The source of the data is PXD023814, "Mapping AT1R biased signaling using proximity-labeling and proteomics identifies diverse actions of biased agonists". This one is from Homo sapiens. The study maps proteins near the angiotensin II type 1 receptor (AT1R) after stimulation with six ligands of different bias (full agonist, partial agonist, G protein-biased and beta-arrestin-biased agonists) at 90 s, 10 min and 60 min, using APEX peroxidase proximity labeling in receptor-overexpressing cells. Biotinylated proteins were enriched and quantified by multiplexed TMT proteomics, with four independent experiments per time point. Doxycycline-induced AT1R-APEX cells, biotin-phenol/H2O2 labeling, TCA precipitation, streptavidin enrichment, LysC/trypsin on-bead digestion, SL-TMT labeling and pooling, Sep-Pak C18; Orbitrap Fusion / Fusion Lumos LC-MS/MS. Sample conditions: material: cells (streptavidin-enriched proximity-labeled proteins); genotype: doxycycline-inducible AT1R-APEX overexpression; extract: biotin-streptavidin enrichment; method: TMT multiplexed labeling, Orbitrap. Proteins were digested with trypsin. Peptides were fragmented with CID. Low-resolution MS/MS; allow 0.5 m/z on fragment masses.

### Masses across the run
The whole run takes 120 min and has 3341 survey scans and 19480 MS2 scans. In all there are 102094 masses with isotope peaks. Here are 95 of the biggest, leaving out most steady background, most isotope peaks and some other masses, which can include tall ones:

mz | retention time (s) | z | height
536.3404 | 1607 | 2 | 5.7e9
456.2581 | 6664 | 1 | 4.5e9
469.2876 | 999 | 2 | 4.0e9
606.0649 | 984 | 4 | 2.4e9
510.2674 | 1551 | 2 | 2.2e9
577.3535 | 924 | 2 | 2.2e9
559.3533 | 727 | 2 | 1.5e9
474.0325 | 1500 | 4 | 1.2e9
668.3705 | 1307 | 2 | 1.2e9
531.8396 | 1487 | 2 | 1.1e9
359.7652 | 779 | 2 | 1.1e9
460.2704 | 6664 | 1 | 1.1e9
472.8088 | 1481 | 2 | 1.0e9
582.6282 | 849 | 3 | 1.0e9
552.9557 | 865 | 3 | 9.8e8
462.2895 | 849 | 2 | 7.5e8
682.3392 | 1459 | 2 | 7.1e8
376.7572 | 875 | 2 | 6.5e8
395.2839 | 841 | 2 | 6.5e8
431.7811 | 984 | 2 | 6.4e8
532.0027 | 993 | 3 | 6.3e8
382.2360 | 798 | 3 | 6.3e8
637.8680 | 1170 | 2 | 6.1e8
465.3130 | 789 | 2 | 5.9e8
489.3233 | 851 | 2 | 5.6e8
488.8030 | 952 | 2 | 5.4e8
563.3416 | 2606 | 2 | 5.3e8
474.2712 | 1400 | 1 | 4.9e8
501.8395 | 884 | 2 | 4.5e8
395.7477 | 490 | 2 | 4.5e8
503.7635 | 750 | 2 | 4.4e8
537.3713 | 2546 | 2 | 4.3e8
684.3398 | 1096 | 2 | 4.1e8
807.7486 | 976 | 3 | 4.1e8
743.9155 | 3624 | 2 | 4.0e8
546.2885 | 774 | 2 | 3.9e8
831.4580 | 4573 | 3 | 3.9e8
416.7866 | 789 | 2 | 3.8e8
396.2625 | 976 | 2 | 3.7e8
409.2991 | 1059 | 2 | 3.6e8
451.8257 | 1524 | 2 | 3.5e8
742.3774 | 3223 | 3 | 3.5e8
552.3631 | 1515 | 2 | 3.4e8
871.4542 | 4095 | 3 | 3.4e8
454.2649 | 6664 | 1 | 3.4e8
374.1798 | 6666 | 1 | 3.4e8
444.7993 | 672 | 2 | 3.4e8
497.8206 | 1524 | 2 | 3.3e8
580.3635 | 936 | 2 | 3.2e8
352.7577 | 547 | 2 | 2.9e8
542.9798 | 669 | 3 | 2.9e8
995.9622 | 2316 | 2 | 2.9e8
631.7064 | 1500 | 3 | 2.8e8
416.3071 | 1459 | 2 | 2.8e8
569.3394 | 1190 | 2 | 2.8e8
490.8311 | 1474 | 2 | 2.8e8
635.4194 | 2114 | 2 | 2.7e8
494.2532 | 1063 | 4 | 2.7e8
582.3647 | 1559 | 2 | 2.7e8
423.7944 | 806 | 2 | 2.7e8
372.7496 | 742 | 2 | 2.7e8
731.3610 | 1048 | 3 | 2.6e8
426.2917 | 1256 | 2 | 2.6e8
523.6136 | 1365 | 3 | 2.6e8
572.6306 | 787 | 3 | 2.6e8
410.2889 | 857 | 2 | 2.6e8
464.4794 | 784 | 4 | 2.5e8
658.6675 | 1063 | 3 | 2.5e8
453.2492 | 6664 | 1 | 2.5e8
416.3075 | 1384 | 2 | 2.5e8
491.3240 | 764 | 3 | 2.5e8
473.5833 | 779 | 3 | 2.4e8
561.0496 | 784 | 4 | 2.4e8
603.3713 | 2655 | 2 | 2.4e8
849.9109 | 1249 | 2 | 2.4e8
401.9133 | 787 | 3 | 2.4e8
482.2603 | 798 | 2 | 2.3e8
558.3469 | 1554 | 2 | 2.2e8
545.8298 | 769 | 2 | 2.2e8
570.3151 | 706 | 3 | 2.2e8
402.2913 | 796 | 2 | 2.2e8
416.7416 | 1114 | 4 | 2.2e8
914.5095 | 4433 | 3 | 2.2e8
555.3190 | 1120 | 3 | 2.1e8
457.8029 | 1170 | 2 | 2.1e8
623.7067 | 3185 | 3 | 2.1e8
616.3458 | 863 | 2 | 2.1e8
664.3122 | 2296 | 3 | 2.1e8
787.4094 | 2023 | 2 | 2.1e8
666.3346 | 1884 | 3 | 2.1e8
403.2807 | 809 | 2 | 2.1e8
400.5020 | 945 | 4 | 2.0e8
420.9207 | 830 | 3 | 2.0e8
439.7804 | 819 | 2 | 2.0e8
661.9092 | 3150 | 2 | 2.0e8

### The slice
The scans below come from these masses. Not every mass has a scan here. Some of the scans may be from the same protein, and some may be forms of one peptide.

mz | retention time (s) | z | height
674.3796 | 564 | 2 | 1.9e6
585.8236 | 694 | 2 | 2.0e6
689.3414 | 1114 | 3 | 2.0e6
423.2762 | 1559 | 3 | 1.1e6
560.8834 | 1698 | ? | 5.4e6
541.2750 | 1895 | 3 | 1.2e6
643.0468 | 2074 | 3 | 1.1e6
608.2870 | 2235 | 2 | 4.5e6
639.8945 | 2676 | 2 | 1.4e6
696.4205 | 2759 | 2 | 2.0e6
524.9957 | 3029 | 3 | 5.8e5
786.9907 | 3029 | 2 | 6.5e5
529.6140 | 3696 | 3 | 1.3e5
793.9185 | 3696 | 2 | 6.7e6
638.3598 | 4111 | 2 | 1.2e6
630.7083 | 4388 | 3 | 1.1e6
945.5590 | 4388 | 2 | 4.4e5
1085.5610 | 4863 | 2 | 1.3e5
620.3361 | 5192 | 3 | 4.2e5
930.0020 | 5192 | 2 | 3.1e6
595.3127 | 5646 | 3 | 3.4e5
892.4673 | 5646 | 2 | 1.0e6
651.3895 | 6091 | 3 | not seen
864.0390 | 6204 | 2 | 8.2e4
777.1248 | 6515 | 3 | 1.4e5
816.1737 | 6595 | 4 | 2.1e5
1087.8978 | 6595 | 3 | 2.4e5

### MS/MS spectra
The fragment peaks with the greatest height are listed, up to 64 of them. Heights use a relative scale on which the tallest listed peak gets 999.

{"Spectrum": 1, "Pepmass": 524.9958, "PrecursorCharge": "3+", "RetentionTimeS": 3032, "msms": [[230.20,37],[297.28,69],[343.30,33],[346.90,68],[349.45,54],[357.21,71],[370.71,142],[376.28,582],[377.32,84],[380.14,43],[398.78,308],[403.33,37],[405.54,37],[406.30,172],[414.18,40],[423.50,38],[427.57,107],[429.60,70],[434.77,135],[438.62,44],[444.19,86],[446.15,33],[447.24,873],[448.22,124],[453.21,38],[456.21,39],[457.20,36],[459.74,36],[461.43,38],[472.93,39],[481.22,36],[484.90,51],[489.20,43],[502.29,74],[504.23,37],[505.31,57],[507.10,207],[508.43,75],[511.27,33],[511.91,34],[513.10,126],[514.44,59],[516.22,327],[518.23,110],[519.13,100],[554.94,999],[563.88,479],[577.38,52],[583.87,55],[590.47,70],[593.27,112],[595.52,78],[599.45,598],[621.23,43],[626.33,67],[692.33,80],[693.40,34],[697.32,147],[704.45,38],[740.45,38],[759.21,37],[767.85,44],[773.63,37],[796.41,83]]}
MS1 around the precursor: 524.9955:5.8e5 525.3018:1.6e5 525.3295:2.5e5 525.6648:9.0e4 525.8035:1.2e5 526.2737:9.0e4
What each peak is: 376.28 y1, 447.24 y2, 518.23 y3, 438.62 y7 2+, 513.10 b3, 626.33 b4, 697.32 b5, 796.41 b6, 398.78 b6 2+, 427.57 b7 2+, 563.88 b10 2+, 599.45 b11 2+, 554.94 b10-H2O 2+, 414.18 a2, 377.32 y1 isotope, 448.22 y2 isotope
Proposed peptides:
* (tmt)-IVAIAVGDSAAK(tmt): very strong, 99%
Protein: Cell surface hyaluronidase CEMIP2 (CEMIP2, Q9UHN6)

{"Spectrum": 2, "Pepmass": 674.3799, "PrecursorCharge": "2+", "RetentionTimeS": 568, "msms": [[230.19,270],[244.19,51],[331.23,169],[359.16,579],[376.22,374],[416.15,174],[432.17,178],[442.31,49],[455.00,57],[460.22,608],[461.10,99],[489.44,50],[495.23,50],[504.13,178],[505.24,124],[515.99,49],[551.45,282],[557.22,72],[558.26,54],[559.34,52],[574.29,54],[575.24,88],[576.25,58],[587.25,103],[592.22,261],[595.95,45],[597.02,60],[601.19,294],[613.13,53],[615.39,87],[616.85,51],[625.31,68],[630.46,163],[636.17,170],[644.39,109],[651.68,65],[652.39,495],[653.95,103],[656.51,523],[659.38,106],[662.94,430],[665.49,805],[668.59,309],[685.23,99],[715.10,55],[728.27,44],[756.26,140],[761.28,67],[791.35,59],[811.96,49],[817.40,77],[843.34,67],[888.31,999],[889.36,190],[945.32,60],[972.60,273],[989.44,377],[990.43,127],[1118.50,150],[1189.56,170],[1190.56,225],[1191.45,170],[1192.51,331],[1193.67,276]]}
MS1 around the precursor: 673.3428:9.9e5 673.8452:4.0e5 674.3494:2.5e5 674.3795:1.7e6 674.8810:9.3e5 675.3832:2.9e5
What each peak is: 376.22 y1, 505.24 y2, 592.22 y3, 791.35 y5, 888.31 y6, 989.44 y7, 495.23 y7 2+, 359.16 b1, 460.22 b2, 557.22 b3, 685.23 b4, 756.26 b5, 843.34 b6, 574.29 y3-H2O, 575.24 y3-NH3, 442.31 b2-H2O, 331.23 a1, 432.17 a2, 728.27 a5, 665.49 precursor-H2O 2+, 461.10 b2 isotope, 889.36 y6 isotope, 990.43 y7 isotope
Proposed peptides:
* (tmt)-ETPQASEK(tmt): very strong, 99%
Protein: G protein-regulated inducer of neurite outgrowth 1 (GPRIN1, Q7Z2K8)

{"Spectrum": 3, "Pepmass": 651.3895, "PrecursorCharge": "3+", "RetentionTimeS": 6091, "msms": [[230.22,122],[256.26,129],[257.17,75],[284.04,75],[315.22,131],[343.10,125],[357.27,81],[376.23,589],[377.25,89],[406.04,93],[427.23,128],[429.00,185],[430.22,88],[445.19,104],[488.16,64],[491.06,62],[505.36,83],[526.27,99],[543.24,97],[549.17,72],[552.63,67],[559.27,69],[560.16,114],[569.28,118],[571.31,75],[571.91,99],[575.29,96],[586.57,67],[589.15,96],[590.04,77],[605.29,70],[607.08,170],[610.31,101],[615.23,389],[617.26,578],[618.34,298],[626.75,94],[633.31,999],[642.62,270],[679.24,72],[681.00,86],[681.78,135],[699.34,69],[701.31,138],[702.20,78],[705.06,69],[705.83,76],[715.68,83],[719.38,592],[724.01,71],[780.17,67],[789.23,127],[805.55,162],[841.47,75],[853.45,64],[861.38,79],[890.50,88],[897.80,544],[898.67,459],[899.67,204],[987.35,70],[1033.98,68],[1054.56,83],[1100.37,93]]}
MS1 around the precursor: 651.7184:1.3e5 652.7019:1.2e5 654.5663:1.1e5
What each peak is: 376.23 y1, 719.38 y4, 987.35 y6, 1100.37 y7, 805.55 y12 2+, 343.10 b1, 543.24 b3, 427.23 b6 2+, 617.26 b9 2+, 681.78 b10 2+, 789.23 b12 2+, 701.31 y4-H2O, 315.22 a1, 377.25 y1 isotope, 702.20 y4-H2O isotope
Proposed peptides:
* (tmt)-ISLPVILMDETLK(tmt) plus a sodium ion in place of a proton (+21.982 Da), site not determined: strong, 90%
Protein: Sarcoplasmic/endoplasmic reticulum calcium ATPase 2 (ATP2A2, P16615)

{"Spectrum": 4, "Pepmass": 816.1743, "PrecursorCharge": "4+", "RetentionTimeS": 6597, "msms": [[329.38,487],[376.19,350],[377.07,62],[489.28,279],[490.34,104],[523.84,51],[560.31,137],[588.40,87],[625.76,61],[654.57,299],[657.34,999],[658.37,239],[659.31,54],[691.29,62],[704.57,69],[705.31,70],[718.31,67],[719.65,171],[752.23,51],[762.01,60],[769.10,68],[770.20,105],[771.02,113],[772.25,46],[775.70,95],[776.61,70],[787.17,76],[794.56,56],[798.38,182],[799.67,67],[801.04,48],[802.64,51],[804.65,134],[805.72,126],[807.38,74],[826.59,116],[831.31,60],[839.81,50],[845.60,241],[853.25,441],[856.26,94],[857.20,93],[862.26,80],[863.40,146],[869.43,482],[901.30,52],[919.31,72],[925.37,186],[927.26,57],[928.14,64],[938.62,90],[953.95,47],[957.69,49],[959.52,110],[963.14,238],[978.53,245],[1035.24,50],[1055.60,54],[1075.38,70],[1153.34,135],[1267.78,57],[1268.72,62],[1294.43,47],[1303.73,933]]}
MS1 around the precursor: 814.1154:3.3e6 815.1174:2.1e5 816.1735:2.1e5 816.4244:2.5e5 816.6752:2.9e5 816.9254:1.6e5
What each peak is: 376.19 y1, 489.28 y2, 560.31 y3, 657.34 y4, 329.38 y4 2+, 625.76 y10 2+, 770.20 y13 2+, 856.26 y15 2+, 718.31 b4, 831.31 b5, 959.52 b6, 862.26 b13 2+, 1153.34 b19 2+, 1267.78 b21 2+, 853.25 b13-H2O 2+, 377.07 y1 isotope, 490.34 y2 isotope, 658.37 y4 isotope
Proposed peptides:
* (tmt)-IVEFLQSFDEITAMTGDGVNDAPALK(tmt) plus a sodium ion in place of a proton (+21.982 Da), site not determined: strong, 90%
Protein: Sarcoplasmic/endoplasmic reticulum calcium ATPase 2 (ATP2A2, P16615)

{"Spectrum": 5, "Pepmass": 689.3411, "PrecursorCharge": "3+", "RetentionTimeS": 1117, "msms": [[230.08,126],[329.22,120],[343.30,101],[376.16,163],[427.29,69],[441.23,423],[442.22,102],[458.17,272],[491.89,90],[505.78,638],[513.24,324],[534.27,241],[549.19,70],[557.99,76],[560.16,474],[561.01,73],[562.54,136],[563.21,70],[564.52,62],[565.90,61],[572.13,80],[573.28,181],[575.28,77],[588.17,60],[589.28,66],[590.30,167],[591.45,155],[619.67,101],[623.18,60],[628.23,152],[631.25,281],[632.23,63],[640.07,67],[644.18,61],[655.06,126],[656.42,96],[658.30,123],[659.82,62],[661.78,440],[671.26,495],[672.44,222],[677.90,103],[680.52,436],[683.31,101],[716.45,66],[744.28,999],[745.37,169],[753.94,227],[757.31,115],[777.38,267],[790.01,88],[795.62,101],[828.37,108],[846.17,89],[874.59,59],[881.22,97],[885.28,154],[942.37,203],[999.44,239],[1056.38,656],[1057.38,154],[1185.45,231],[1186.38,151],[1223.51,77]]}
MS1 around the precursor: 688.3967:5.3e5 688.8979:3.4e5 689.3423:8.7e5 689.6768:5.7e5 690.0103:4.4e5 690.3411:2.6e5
What each peak is: 329.22 y3, 442.22 y4, 513.24 y5, 628.23 y6, 757.31 y7, 828.37 y8, 885.28 y9, 942.37 y10, 999.44 y11, 1056.38 y12, 1185.45 y13, 661.78 y14 2+, 753.94 y16 2+, 560.16 b4, 631.25 b5, 744.28 b6, 441.23 b7 2+, 505.78 b8 2+, 534.27 b9 2+, 562.54 b10 2+, 619.67 b12 2+, 777.38 b15 2+, 427.29 b3-H2O, 683.31 precursor-H2O 3+, 561.01 b4 isotope, 632.23 b5 isotope, 745.37 b6 isotope, 1057.38 y12 isotope, 1186.38 y13 isotope
Proposed peptides:
* (tmt)-SAGDALHEGGGGAEDALGPR: very strong, 99%
Protein: Formin-2 (FMN2, Q9NZ56)

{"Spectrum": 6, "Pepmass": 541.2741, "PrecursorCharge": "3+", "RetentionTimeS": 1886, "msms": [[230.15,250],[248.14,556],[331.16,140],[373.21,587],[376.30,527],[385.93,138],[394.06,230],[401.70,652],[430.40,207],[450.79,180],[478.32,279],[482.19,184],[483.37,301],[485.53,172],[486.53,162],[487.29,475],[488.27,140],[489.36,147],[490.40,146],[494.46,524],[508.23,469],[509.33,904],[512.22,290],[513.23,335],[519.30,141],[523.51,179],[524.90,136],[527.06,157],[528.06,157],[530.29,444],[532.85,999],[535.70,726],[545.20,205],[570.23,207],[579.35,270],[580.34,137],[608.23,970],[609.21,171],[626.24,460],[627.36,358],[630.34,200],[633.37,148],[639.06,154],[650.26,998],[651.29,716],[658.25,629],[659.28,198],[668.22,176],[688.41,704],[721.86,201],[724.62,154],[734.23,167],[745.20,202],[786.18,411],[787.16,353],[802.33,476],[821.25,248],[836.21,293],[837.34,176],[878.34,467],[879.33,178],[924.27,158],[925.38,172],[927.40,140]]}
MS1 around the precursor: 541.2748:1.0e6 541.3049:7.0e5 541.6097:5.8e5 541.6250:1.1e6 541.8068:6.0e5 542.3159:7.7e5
What each peak is: 512.22 y4, 626.24 y5, 786.18 y6, 394.06 y6 2+, 331.16 b1, 579.35 b3, 650.26 b4, 836.21 b5, 724.62 b10 2+, 580.34 b3 isotope, 837.34 b5 isotope
Proposed peptides:
* (tmt)-TFTAWC(cam)NSHLR: very strong, 99%
Protein: Alpha-actinin-4 (ACTN4, O43707) (or a close relative)

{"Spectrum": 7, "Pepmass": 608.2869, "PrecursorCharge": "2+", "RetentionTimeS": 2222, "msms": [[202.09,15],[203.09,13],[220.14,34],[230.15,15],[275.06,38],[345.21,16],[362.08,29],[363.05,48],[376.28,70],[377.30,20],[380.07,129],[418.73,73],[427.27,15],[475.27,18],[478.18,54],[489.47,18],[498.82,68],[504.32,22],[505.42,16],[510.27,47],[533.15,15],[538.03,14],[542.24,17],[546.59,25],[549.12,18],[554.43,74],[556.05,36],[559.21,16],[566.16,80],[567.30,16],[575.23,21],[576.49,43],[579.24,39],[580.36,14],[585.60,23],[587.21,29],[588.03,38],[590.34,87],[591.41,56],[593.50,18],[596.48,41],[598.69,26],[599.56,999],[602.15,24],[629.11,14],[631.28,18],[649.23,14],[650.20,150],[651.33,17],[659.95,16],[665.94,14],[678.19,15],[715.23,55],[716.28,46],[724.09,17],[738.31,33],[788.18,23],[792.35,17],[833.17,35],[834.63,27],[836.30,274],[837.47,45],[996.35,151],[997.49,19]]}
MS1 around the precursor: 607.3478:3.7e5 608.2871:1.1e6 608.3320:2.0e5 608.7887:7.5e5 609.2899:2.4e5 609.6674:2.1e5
Relative to scan 6, the neutral mass is about 406.24 Da lighter. Recurring here: that scan's b3, b4 and b5. Shifted by that mass: that scan's y5 to 220.14 (y2 here), y6 to 380.07 (y3 here).
What each peak is: 220.14 y2, 380.07 y3, 566.16 y4, 738.31 y6, 478.18 b2, 579.24 b3, 650.20 b4, 836.30 b5, 996.35 b6, 362.08 y3-H2O, 363.05 y3-NH3, 599.56 precursor-H2O 2+, 567.30 y4 isotope, 580.36 b3 isotope, 651.33 b4 isotope, 837.47 b5 isotope, 997.49 b6 isotope
Proposed peptides:
* (tmt)-TFTAWC(cam)NS: very strong, 98%
Protein: Alpha-actinin-4 (ACTN4, O43707) (or a close relative)

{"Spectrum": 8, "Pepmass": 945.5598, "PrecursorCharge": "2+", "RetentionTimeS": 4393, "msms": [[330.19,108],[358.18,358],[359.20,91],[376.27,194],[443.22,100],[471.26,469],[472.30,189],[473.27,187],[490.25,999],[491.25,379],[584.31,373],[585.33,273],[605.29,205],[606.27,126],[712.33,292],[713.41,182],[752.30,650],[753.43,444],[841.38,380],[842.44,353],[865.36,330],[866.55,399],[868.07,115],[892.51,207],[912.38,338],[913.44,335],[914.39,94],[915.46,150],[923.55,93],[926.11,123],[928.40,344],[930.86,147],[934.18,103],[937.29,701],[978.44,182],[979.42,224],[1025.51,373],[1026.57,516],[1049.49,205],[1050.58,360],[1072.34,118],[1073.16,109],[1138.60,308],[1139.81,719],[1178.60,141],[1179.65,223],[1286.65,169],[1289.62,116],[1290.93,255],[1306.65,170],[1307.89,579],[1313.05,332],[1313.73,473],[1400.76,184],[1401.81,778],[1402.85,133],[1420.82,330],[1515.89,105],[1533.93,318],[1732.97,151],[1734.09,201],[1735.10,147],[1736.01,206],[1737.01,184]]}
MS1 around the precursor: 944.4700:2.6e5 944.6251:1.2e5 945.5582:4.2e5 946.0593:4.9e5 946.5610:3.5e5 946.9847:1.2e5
What each peak is: 376.27 y1, 490.25 y2, 605.29 y3, 752.30 y4, 865.36 y5, 978.44 y6, 1049.49 y7, 1178.60 y8, 1306.65 y9, 358.18 b1, 471.26 b2, 584.31 b3, 712.33 b4, 841.38 b5, 912.38 b6, 1025.51 b7, 1138.60 b8, 1400.76 b10, 1289.62 y9-NH3, 330.19 a1, 443.22 a2, 937.29 precursor-NH3 2+, 472.30 b2 isotope, 491.25 y2 isotope
Proposed peptides:
* (tmt)-QLIQEALIFDNK(tmt): very strong, 99%
Protein: Alpha-actinin-4 (ACTN4, O43707) (or a close relative)

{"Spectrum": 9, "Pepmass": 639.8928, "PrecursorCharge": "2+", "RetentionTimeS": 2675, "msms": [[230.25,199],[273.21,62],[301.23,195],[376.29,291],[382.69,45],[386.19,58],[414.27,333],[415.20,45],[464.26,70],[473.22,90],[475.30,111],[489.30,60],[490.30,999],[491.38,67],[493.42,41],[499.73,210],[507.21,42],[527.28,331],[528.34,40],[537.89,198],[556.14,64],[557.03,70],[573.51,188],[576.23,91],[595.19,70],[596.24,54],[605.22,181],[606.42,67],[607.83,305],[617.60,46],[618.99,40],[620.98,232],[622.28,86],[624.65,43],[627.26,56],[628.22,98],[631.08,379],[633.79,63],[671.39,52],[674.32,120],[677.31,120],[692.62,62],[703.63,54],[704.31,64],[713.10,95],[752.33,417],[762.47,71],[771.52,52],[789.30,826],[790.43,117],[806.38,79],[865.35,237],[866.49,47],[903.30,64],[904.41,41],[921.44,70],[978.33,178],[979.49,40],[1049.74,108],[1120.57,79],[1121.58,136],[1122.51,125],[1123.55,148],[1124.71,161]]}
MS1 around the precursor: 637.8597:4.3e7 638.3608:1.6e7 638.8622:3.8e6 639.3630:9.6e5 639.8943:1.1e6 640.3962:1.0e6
Against scan 8, the neutral mass is about 611.33 Da lighter. Shared peaks include that scan's y1, y2, y3, y4, y5 and y6. Moved by the same mass: that scan's b6 to 301.23 (b1 here), b7 to 414.27 (b2 here), b8 to 527.28 (b3 here), b10 to 789.30 (b5 here).
What each peak is: 376.29 y1, 490.30 y2, 605.22 y3, 752.33 y4, 865.35 y5, 978.33 y6, 301.23 b1, 414.27 b2, 527.28 b3, 674.32 b4, 789.30 b5, 903.30 b6, 473.22 y2-NH3, 771.52 b5-H2O, 273.21 a1, 386.19 a2, 631.08 precursor-H2O 2+, 415.20 b2 isotope, 491.38 y2 isotope, 528.34 b3 isotope, 606.42 y3 isotope, 790.43 b5 isotope, 866.49 y5 isotope, 904.41 b6 isotope, 979.49 y6 isotope
Proposed peptides:
* (tmt)-ALIFDNK(tmt): very strong, 99%
Protein: Alpha-actinin-4 (ACTN4, O43707) (or a close relative)

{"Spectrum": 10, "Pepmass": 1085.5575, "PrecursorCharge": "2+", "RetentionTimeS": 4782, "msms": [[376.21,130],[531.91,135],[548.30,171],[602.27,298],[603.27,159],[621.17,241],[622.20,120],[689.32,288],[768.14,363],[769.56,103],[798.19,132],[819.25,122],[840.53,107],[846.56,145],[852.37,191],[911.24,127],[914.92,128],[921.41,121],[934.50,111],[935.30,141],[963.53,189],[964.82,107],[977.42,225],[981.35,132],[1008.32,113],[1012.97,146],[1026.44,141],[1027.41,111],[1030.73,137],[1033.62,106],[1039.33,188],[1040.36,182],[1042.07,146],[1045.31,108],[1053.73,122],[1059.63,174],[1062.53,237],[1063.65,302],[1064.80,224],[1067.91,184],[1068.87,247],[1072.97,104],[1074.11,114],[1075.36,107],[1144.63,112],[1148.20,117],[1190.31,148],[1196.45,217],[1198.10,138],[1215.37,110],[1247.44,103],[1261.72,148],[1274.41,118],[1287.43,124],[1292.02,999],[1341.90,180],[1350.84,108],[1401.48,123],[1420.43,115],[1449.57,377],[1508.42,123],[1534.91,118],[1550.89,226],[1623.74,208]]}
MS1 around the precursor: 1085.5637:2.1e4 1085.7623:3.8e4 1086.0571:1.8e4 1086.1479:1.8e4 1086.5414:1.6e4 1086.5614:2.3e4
What each peak is: 376.21 y1, 548.30 y3, 1026.44 y7, 621.17 b3, 768.14 b4, 981.35 b7, 1144.63 b8, 921.41 y6-H2O, 622.20 b3 isotope, 1027.41 y7 isotope
Proposed peptides:
* (tmt)-EFDFAAAYSYLDTAK(tmt): strong, 90%
Protein: Secernin-3 (SCRN3, Q0VDG4)

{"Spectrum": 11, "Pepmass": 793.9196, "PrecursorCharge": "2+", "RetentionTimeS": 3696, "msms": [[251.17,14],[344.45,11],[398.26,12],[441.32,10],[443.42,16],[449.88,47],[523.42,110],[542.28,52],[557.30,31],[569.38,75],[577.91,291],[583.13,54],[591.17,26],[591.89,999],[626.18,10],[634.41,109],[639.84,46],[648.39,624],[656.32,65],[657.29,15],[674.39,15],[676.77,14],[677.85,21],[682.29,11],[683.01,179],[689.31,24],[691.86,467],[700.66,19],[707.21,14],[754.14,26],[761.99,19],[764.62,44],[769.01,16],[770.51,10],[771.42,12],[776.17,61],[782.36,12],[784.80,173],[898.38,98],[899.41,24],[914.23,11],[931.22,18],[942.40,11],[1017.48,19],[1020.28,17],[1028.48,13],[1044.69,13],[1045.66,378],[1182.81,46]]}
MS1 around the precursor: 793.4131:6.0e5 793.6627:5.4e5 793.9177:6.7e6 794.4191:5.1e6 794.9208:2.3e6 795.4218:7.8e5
What each peak is: 542.28 y4, 689.31 y5, 557.30 b3, 656.32 b4, 898.38 b6, 1045.66 b7, 1182.81 b8, 591.89 b8 2+, 648.39 b9 2+, 691.86 b10 2+, 683.01 b10-H2O 2+, 784.80 precursor-H2O 2+, 657.29 b4 isotope, 899.41 b6 isotope
Proposed peptides:
* (tmt)-NVNVQNFHISW: very strong, 99%
Protein: Alpha-actinin-4 (ACTN4, O43707)

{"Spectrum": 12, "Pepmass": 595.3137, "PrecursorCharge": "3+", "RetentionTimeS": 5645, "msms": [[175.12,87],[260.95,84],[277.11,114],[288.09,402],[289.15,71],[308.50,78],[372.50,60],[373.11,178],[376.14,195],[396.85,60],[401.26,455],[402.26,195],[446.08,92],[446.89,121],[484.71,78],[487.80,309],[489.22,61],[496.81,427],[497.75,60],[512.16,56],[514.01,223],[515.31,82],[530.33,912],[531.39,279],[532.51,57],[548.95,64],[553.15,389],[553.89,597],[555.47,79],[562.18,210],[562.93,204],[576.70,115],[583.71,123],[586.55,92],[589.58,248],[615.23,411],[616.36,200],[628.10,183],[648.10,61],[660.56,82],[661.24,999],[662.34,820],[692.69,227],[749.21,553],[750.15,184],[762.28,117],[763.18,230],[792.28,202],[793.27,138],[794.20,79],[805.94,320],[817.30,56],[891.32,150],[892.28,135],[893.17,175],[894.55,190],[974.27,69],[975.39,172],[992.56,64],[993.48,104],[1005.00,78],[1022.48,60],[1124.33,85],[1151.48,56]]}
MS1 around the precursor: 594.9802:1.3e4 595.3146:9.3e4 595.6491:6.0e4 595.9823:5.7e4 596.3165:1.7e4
What each peak is: 175.12 y1, 288.09 y2, 401.26 y3, 530.33 y4, 661.24 y5, 792.28 y6, 396.85 y6 2+, 893.17 y7, 1022.48 y8, 615.23 b4, 762.28 b5, 891.32 b6, 446.08 b6 2+, 992.56 b7, 496.81 b7 2+, 562.18 b8 2+, 628.10 b9 2+, 1151.48 y9-H2O, 487.80 b7-H2O 2+, 553.15 b8-H2O 2+, 373.11 a2, 692.69 y11 2+ or b10 2+, 749.21 y12 2+ or b11 2+, 589.58 precursor-H2O 3+, 531.39 y4 isotope, 616.36 b4 isotope
Proposed peptides:
* (tmt)-GNITFETMMEILR: very strong, 99%
Protein: Secernin-3 (SCRN3, Q0VDG4)

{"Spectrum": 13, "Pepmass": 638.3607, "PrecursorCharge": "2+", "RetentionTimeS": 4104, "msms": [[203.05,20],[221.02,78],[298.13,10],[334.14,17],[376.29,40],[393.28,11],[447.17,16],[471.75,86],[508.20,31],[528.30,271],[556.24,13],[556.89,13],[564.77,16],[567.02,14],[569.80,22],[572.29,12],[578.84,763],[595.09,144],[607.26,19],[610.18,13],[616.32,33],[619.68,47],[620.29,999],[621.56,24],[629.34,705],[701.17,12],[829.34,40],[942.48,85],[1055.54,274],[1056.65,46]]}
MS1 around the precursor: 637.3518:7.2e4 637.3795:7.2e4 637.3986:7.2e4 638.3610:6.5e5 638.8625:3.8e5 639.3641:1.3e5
What each peak is: 221.02 y2, 334.14 y3, 572.29 b3, 829.34 b5, 942.48 b6, 1055.54 b7, 203.05 y2-H2O, 629.34 precursor-H2O 2+, 1056.65 b7 isotope
Proposed peptides:
* (tmt)-VGWEQLLTT: very strong, 99%
Protein: Alpha-actinin-4 (ACTN4, O43707) (or a close relative)

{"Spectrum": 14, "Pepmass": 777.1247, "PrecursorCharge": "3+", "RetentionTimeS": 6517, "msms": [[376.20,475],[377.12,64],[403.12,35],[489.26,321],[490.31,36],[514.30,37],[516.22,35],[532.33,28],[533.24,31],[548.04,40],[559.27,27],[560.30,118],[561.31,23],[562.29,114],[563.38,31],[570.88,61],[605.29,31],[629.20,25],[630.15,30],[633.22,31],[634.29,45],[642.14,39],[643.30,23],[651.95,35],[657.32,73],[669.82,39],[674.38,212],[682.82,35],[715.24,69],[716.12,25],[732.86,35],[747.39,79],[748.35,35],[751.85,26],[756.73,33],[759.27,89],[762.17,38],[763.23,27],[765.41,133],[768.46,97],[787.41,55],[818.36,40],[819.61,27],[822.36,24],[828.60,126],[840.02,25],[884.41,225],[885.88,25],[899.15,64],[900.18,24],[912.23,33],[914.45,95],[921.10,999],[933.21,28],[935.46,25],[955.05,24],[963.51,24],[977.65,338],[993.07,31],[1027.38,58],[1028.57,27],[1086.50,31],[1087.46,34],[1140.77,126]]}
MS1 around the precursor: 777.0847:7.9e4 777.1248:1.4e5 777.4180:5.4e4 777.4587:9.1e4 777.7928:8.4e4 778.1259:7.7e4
What each peak is: 376.20 y1, 489.26 y2, 560.30 y3, 674.38 y4, 787.41 y5, 651.95 y9 2+, 765.41 y11 2+, 914.45 b7, 1140.77 b9, 828.60 b13 2+, 921.10 b15 2+, 977.65 b16 2+, 657.32 y4-NH3, 562.29 b9-H2O 2+ or b9-NH3 2+, 377.12 y1 isotope, 490.31 y2 isotope, 561.31 y3 isotope
Proposed peptides:
* (tmt)-TGLENGILLC(cam)ELLNAIK(tmt): very strong, 99%
Protein: LIM and calponin homology domains-containing protein 1 (LIMCH1, Q9UPQ0)

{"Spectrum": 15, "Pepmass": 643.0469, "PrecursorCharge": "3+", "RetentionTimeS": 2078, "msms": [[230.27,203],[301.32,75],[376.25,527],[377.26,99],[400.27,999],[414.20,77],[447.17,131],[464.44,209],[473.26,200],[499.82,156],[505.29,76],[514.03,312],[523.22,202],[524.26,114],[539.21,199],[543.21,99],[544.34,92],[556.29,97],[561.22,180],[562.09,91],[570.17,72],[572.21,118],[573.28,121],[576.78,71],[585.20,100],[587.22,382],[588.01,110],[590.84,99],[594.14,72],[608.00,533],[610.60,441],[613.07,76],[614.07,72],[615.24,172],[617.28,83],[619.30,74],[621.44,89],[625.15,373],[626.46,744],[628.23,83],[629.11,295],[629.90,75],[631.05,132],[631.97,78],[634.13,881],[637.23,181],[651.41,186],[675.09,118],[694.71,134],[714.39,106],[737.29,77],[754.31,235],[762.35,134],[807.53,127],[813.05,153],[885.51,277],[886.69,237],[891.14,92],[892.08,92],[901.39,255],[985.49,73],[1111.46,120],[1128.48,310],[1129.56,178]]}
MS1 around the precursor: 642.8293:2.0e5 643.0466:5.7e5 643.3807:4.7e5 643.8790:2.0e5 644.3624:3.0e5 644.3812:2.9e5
What each peak is: 376.25 y1, 539.21 y2, 626.46 y3, 754.31 y4, 901.39 y5, 1128.48 y7, 400.27 b3 2+, 464.44 b4 2+, 514.03 b5 2+, 587.22 b6 2+, 651.41 b7 2+, 694.71 b8 2+, 737.29 y4-NH3, 1111.46 y7-NH3, 637.23 precursor-H2O 3+, 377.26 y1 isotope, 1129.56 y7 isotope
Proposed peptides:
* (tmt)-K(tmt)PDQVFQSYK(tmt): very strong, 99%
Protein: Ubiquitin carboxyl-terminal hydrolase 47 (USP47, Q96K76)

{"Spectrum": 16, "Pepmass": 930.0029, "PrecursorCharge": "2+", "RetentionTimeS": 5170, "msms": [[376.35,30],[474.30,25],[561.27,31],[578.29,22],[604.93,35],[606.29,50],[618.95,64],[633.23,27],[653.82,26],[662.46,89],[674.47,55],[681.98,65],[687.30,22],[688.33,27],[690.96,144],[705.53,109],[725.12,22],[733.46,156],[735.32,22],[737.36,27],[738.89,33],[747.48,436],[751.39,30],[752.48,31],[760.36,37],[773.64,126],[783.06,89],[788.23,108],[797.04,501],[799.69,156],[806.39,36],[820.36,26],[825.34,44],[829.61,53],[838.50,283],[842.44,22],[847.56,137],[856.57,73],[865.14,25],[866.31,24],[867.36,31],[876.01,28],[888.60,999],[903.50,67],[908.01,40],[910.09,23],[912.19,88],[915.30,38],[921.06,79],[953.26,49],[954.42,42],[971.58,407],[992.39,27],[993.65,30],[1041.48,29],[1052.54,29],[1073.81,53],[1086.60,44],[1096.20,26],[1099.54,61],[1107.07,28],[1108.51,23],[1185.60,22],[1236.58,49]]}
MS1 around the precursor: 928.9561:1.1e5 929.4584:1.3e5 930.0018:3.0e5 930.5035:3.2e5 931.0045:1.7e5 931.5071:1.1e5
What each peak is: 971.58 y9, 1086.60 y10, 1185.60 y11, 474.30 b2, 674.47 b4, 773.64 b5, 888.60 b6, 662.46 b10 2+, 690.96 b11 2+, 747.48 b12 2+, 797.04 b13 2+, 847.56 b14 2+, 856.57 y8-H2O, 788.23 b13-H2O 2+, 838.50 b14-H2O 2+
Proposed peptides:
* (tmt)-IMSLVDPNHSGLVTF: very strong, 99%
Protein: Alpha-actinin-4 (ACTN4, O43707)

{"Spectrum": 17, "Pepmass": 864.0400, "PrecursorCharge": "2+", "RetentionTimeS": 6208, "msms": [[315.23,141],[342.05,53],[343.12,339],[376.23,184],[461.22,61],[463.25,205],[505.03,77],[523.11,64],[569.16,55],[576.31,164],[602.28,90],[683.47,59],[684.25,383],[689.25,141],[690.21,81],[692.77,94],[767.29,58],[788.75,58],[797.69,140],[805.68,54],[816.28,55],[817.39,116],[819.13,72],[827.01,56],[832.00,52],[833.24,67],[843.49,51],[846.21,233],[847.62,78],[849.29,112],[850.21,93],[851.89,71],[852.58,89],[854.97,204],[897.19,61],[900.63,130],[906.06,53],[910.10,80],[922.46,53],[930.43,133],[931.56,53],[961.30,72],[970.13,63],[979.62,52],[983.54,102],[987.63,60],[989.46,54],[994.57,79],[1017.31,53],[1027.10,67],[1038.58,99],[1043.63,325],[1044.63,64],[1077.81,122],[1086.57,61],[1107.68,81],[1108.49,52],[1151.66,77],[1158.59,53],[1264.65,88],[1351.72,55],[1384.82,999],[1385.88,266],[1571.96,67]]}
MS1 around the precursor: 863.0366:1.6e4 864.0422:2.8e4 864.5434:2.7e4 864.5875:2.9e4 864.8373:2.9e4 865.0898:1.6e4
What each peak is: 376.23 y1, 463.25 y2, 576.31 y3, 689.25 y4, 817.39 y5, 930.43 y6, 1043.63 y7, 1158.59 y8, 1384.82 y10, 692.77 y10 2+, 343.12 b1, 569.16 b3, 684.25 b4, 1038.58 b7, 1151.66 b8, 1264.65 b9, 1351.72 b10, 315.23 a1, 854.97 precursor-H2O 2+, 690.21 y4 isotope, 931.56 y6 isotope, 1044.63 y7 isotope, 1385.88 y10 isotope
Proposed peptides:
* (tmt)-IPEDILQLLSK(tmt): very strong, 99%
Protein: Spindle and kinetochore-associated protein 3 (SKA3, Q8IX90)

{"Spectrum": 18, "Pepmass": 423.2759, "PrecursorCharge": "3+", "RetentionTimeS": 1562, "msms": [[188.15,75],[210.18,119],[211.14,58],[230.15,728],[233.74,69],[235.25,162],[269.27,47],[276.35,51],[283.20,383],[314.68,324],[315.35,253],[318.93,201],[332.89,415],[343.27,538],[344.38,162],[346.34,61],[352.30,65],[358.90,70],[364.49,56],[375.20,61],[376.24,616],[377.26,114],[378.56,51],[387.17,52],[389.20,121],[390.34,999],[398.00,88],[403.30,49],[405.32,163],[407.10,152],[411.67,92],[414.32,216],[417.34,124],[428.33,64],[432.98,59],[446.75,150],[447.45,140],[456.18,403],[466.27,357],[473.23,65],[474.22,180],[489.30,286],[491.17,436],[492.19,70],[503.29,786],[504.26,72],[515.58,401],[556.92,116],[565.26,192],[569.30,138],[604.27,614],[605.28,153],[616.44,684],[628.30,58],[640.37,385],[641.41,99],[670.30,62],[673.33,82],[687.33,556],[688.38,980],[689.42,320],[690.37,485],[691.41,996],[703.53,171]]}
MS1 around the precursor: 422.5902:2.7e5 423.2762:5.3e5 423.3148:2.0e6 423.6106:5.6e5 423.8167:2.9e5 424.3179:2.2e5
What each peak is: 376.24 y1, 489.30 y2, 604.27 y3, 703.53 y4, 352.30 y4 2+, 466.27 b2, 233.74 b2 2+, 565.26 b3, 283.20 b3 2+, 332.89 b4 2+, 390.34 b5 2+, 446.75 b6 2+, 417.34 precursor-H2O 3+, 377.26 y1 isotope, 605.28 y3 isotope
Proposed peptides:
* (tmt)-VHVVDLK(tmt): strong, 90%
Protein: Ubiquitin carboxyl-terminal hydrolase 47 (USP47, Q96K76)

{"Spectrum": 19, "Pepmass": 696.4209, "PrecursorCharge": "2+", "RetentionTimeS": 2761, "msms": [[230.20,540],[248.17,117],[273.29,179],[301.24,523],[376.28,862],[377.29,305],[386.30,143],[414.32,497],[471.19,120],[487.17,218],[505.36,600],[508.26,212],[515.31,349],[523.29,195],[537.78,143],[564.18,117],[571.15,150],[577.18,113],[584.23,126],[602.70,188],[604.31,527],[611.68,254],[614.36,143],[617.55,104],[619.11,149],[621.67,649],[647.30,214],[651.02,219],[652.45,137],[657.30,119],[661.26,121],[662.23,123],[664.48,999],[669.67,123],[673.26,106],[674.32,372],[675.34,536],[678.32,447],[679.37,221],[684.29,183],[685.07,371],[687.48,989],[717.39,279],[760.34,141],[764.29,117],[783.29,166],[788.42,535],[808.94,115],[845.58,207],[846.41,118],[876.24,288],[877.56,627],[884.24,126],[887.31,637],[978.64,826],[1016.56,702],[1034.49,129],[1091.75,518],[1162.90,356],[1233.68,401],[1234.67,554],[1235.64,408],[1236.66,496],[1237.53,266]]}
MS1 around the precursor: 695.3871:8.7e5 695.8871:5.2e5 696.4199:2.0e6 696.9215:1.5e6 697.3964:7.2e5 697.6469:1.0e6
What each peak is: 376.28 y1, 505.36 y2, 604.31 y3, 717.39 y4, 877.56 y5, 978.64 y6, 1091.75 y7, 301.24 b1, 414.32 b2, 515.31 b3, 675.34 b4, 788.42 b5, 1016.56 b7, 657.30 b4-H2O, 273.29 a1, 386.30 a2, 687.48 precursor-H2O 2+, 377.29 y1 isotope
Proposed peptides:
* (tmt)-ALTC(cam)LVEK(tmt): very strong, 99%
Protein: Sarcoplasmic/endoplasmic reticulum calcium ATPase 2 (ATP2A2, P16615) (or a close relative)

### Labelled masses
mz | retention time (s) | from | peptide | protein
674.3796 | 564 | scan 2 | (tmt)-ETPQASEK(tmt) | GPRIN1
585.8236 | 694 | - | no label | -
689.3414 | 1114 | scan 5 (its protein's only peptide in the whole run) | (tmt)-SAGDALHEGGGGAEDALGPR | FMN2 (rests on one peptide)
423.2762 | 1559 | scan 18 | (tmt)-VHVVDLK(tmt) | USP47
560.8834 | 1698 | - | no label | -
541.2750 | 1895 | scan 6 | (tmt)-TFTAWC(cam)NSHLR | ACTN4 (or a close relative)
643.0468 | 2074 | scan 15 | (tmt)-K(tmt)PDQVFQSYK(tmt) | USP47
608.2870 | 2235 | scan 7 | (tmt)-TFTAWC(cam)NS | ACTN4 (or a close relative)
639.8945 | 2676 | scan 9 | (tmt)-ALIFDNK(tmt) | ACTN4 (or a close relative)
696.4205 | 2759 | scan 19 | (tmt)-ALTC(cam)LVEK(tmt) | ATP2A2 (or a close relative)
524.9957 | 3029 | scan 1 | (tmt)-IVAIAVGDSAAK(tmt) | CEMIP2
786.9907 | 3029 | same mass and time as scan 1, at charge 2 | (tmt)-IVAIAVGDSAAK(tmt) | CEMIP2
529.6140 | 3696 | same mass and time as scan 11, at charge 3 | (tmt)-NVNVQNFHISW | ACTN4
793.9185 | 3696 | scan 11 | (tmt)-NVNVQNFHISW | ACTN4
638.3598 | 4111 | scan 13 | (tmt)-VGWEQLLTT | ACTN4 (or a close relative)
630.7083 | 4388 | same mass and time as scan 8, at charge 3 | (tmt)-QLIQEALIFDNK(tmt) | ACTN4 (or a close relative)
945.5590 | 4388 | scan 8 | (tmt)-QLIQEALIFDNK(tmt) | ACTN4 (or a close relative)
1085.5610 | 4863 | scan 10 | (tmt)-EFDFAAAYSYLDTAK(tmt) | SCRN3
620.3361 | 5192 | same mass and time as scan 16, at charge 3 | (tmt)-IMSLVDPNHSGLVTF | ACTN4
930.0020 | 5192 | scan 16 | (tmt)-IMSLVDPNHSGLVTF | ACTN4
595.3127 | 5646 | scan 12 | (tmt)-GNITFETMMEILR | SCRN3
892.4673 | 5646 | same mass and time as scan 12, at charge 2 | (tmt)-GNITFETMMEILR | SCRN3
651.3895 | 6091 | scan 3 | (tmt)-ISLPVILMDETLK(tmt) + a sodium ion in place of a proton (+21.982 Da) (site open) | ATP2A2
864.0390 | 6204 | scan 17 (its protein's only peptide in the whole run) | (tmt)-IPEDILQLLSK(tmt) | SKA3 (rests on one peptide)
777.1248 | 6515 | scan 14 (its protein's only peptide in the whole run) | (tmt)-TGLENGILLC(cam)ELLNAIK(tmt) | LIMCH1 (rests on one peptide)
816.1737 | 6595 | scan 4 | (tmt)-IVEFLQSFDEITAMTGDGVNDAPALK(tmt) and a sodium ion in place of a proton (+21.982 Da), position not fixed by the fragments | ATP2A2
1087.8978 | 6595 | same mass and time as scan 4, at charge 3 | (tmt)-IVEFLQSFDEITAMTGDGVNDAPALK(tmt) with a sodium ion in place of a proton (+21.982 Da) (unlocalised) | ATP2A2

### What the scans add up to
- Scans 3, 4 and 19: 3 peptides of Sarcoplasmic/endoplasmic reticulum calcium ATPase 2 (ATP2A2, P16615). These scans cover residues 444-451, 686-711 and 972-984 of its 1042 residues. 1 of the peptides could also come from a close relative.
- Scans 6, 7, 8, 9, 11, 13 and 16: 7 peptides of Alpha-actinin-4 (ACTN4, O43707). These scans cover residues 55-65, 182-192, 712-723, 734-742 and 814-828 of its 911 residues. 5 of the peptides could also come from a close relative.
- Scans 10 and 12: 2 peptides of Secernin-3 (SCRN3, Q0VDG4). These scans cover residues 218-232 and 252-264 of its 424 residues.
- Scans 15 and 18: 2 peptides of Ubiquitin carboxyl-terminal hydrolase 47 (USP47, Q96K76). These scans cover residues 701-710 and 718-724 of its 1375 residues.